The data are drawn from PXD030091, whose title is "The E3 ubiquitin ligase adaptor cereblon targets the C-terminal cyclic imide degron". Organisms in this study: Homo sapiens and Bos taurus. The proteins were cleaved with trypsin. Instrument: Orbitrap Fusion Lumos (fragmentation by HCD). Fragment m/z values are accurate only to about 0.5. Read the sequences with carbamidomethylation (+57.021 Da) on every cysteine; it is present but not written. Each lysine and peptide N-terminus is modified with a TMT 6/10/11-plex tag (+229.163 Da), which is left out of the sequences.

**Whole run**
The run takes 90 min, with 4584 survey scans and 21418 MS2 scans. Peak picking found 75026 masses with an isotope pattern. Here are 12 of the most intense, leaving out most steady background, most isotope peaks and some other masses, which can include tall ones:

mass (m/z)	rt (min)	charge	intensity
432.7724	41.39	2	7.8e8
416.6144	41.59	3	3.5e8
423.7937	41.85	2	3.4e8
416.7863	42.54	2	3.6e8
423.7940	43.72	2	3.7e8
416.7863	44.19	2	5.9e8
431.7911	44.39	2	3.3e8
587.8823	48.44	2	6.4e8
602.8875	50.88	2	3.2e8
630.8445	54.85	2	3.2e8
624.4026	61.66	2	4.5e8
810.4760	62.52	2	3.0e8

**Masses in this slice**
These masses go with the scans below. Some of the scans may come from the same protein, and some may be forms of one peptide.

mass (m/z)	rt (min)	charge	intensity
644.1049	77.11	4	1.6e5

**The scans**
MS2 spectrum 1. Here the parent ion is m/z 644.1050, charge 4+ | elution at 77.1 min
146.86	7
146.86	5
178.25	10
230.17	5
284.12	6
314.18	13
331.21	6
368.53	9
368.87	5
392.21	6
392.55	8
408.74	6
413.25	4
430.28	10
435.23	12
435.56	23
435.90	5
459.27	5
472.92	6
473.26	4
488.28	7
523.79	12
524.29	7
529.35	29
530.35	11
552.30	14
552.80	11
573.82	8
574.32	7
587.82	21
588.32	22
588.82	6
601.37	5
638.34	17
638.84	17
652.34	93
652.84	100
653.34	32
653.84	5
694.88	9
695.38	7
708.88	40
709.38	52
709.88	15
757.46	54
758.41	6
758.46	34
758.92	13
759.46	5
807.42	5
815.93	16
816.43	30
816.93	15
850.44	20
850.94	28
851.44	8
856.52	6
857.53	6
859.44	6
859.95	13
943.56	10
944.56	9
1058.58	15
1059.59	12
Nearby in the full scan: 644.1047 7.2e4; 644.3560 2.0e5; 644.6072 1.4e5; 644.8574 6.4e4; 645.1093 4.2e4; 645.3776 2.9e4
Putative peptide: no confident match

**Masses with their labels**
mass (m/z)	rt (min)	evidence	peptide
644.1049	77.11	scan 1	unassigned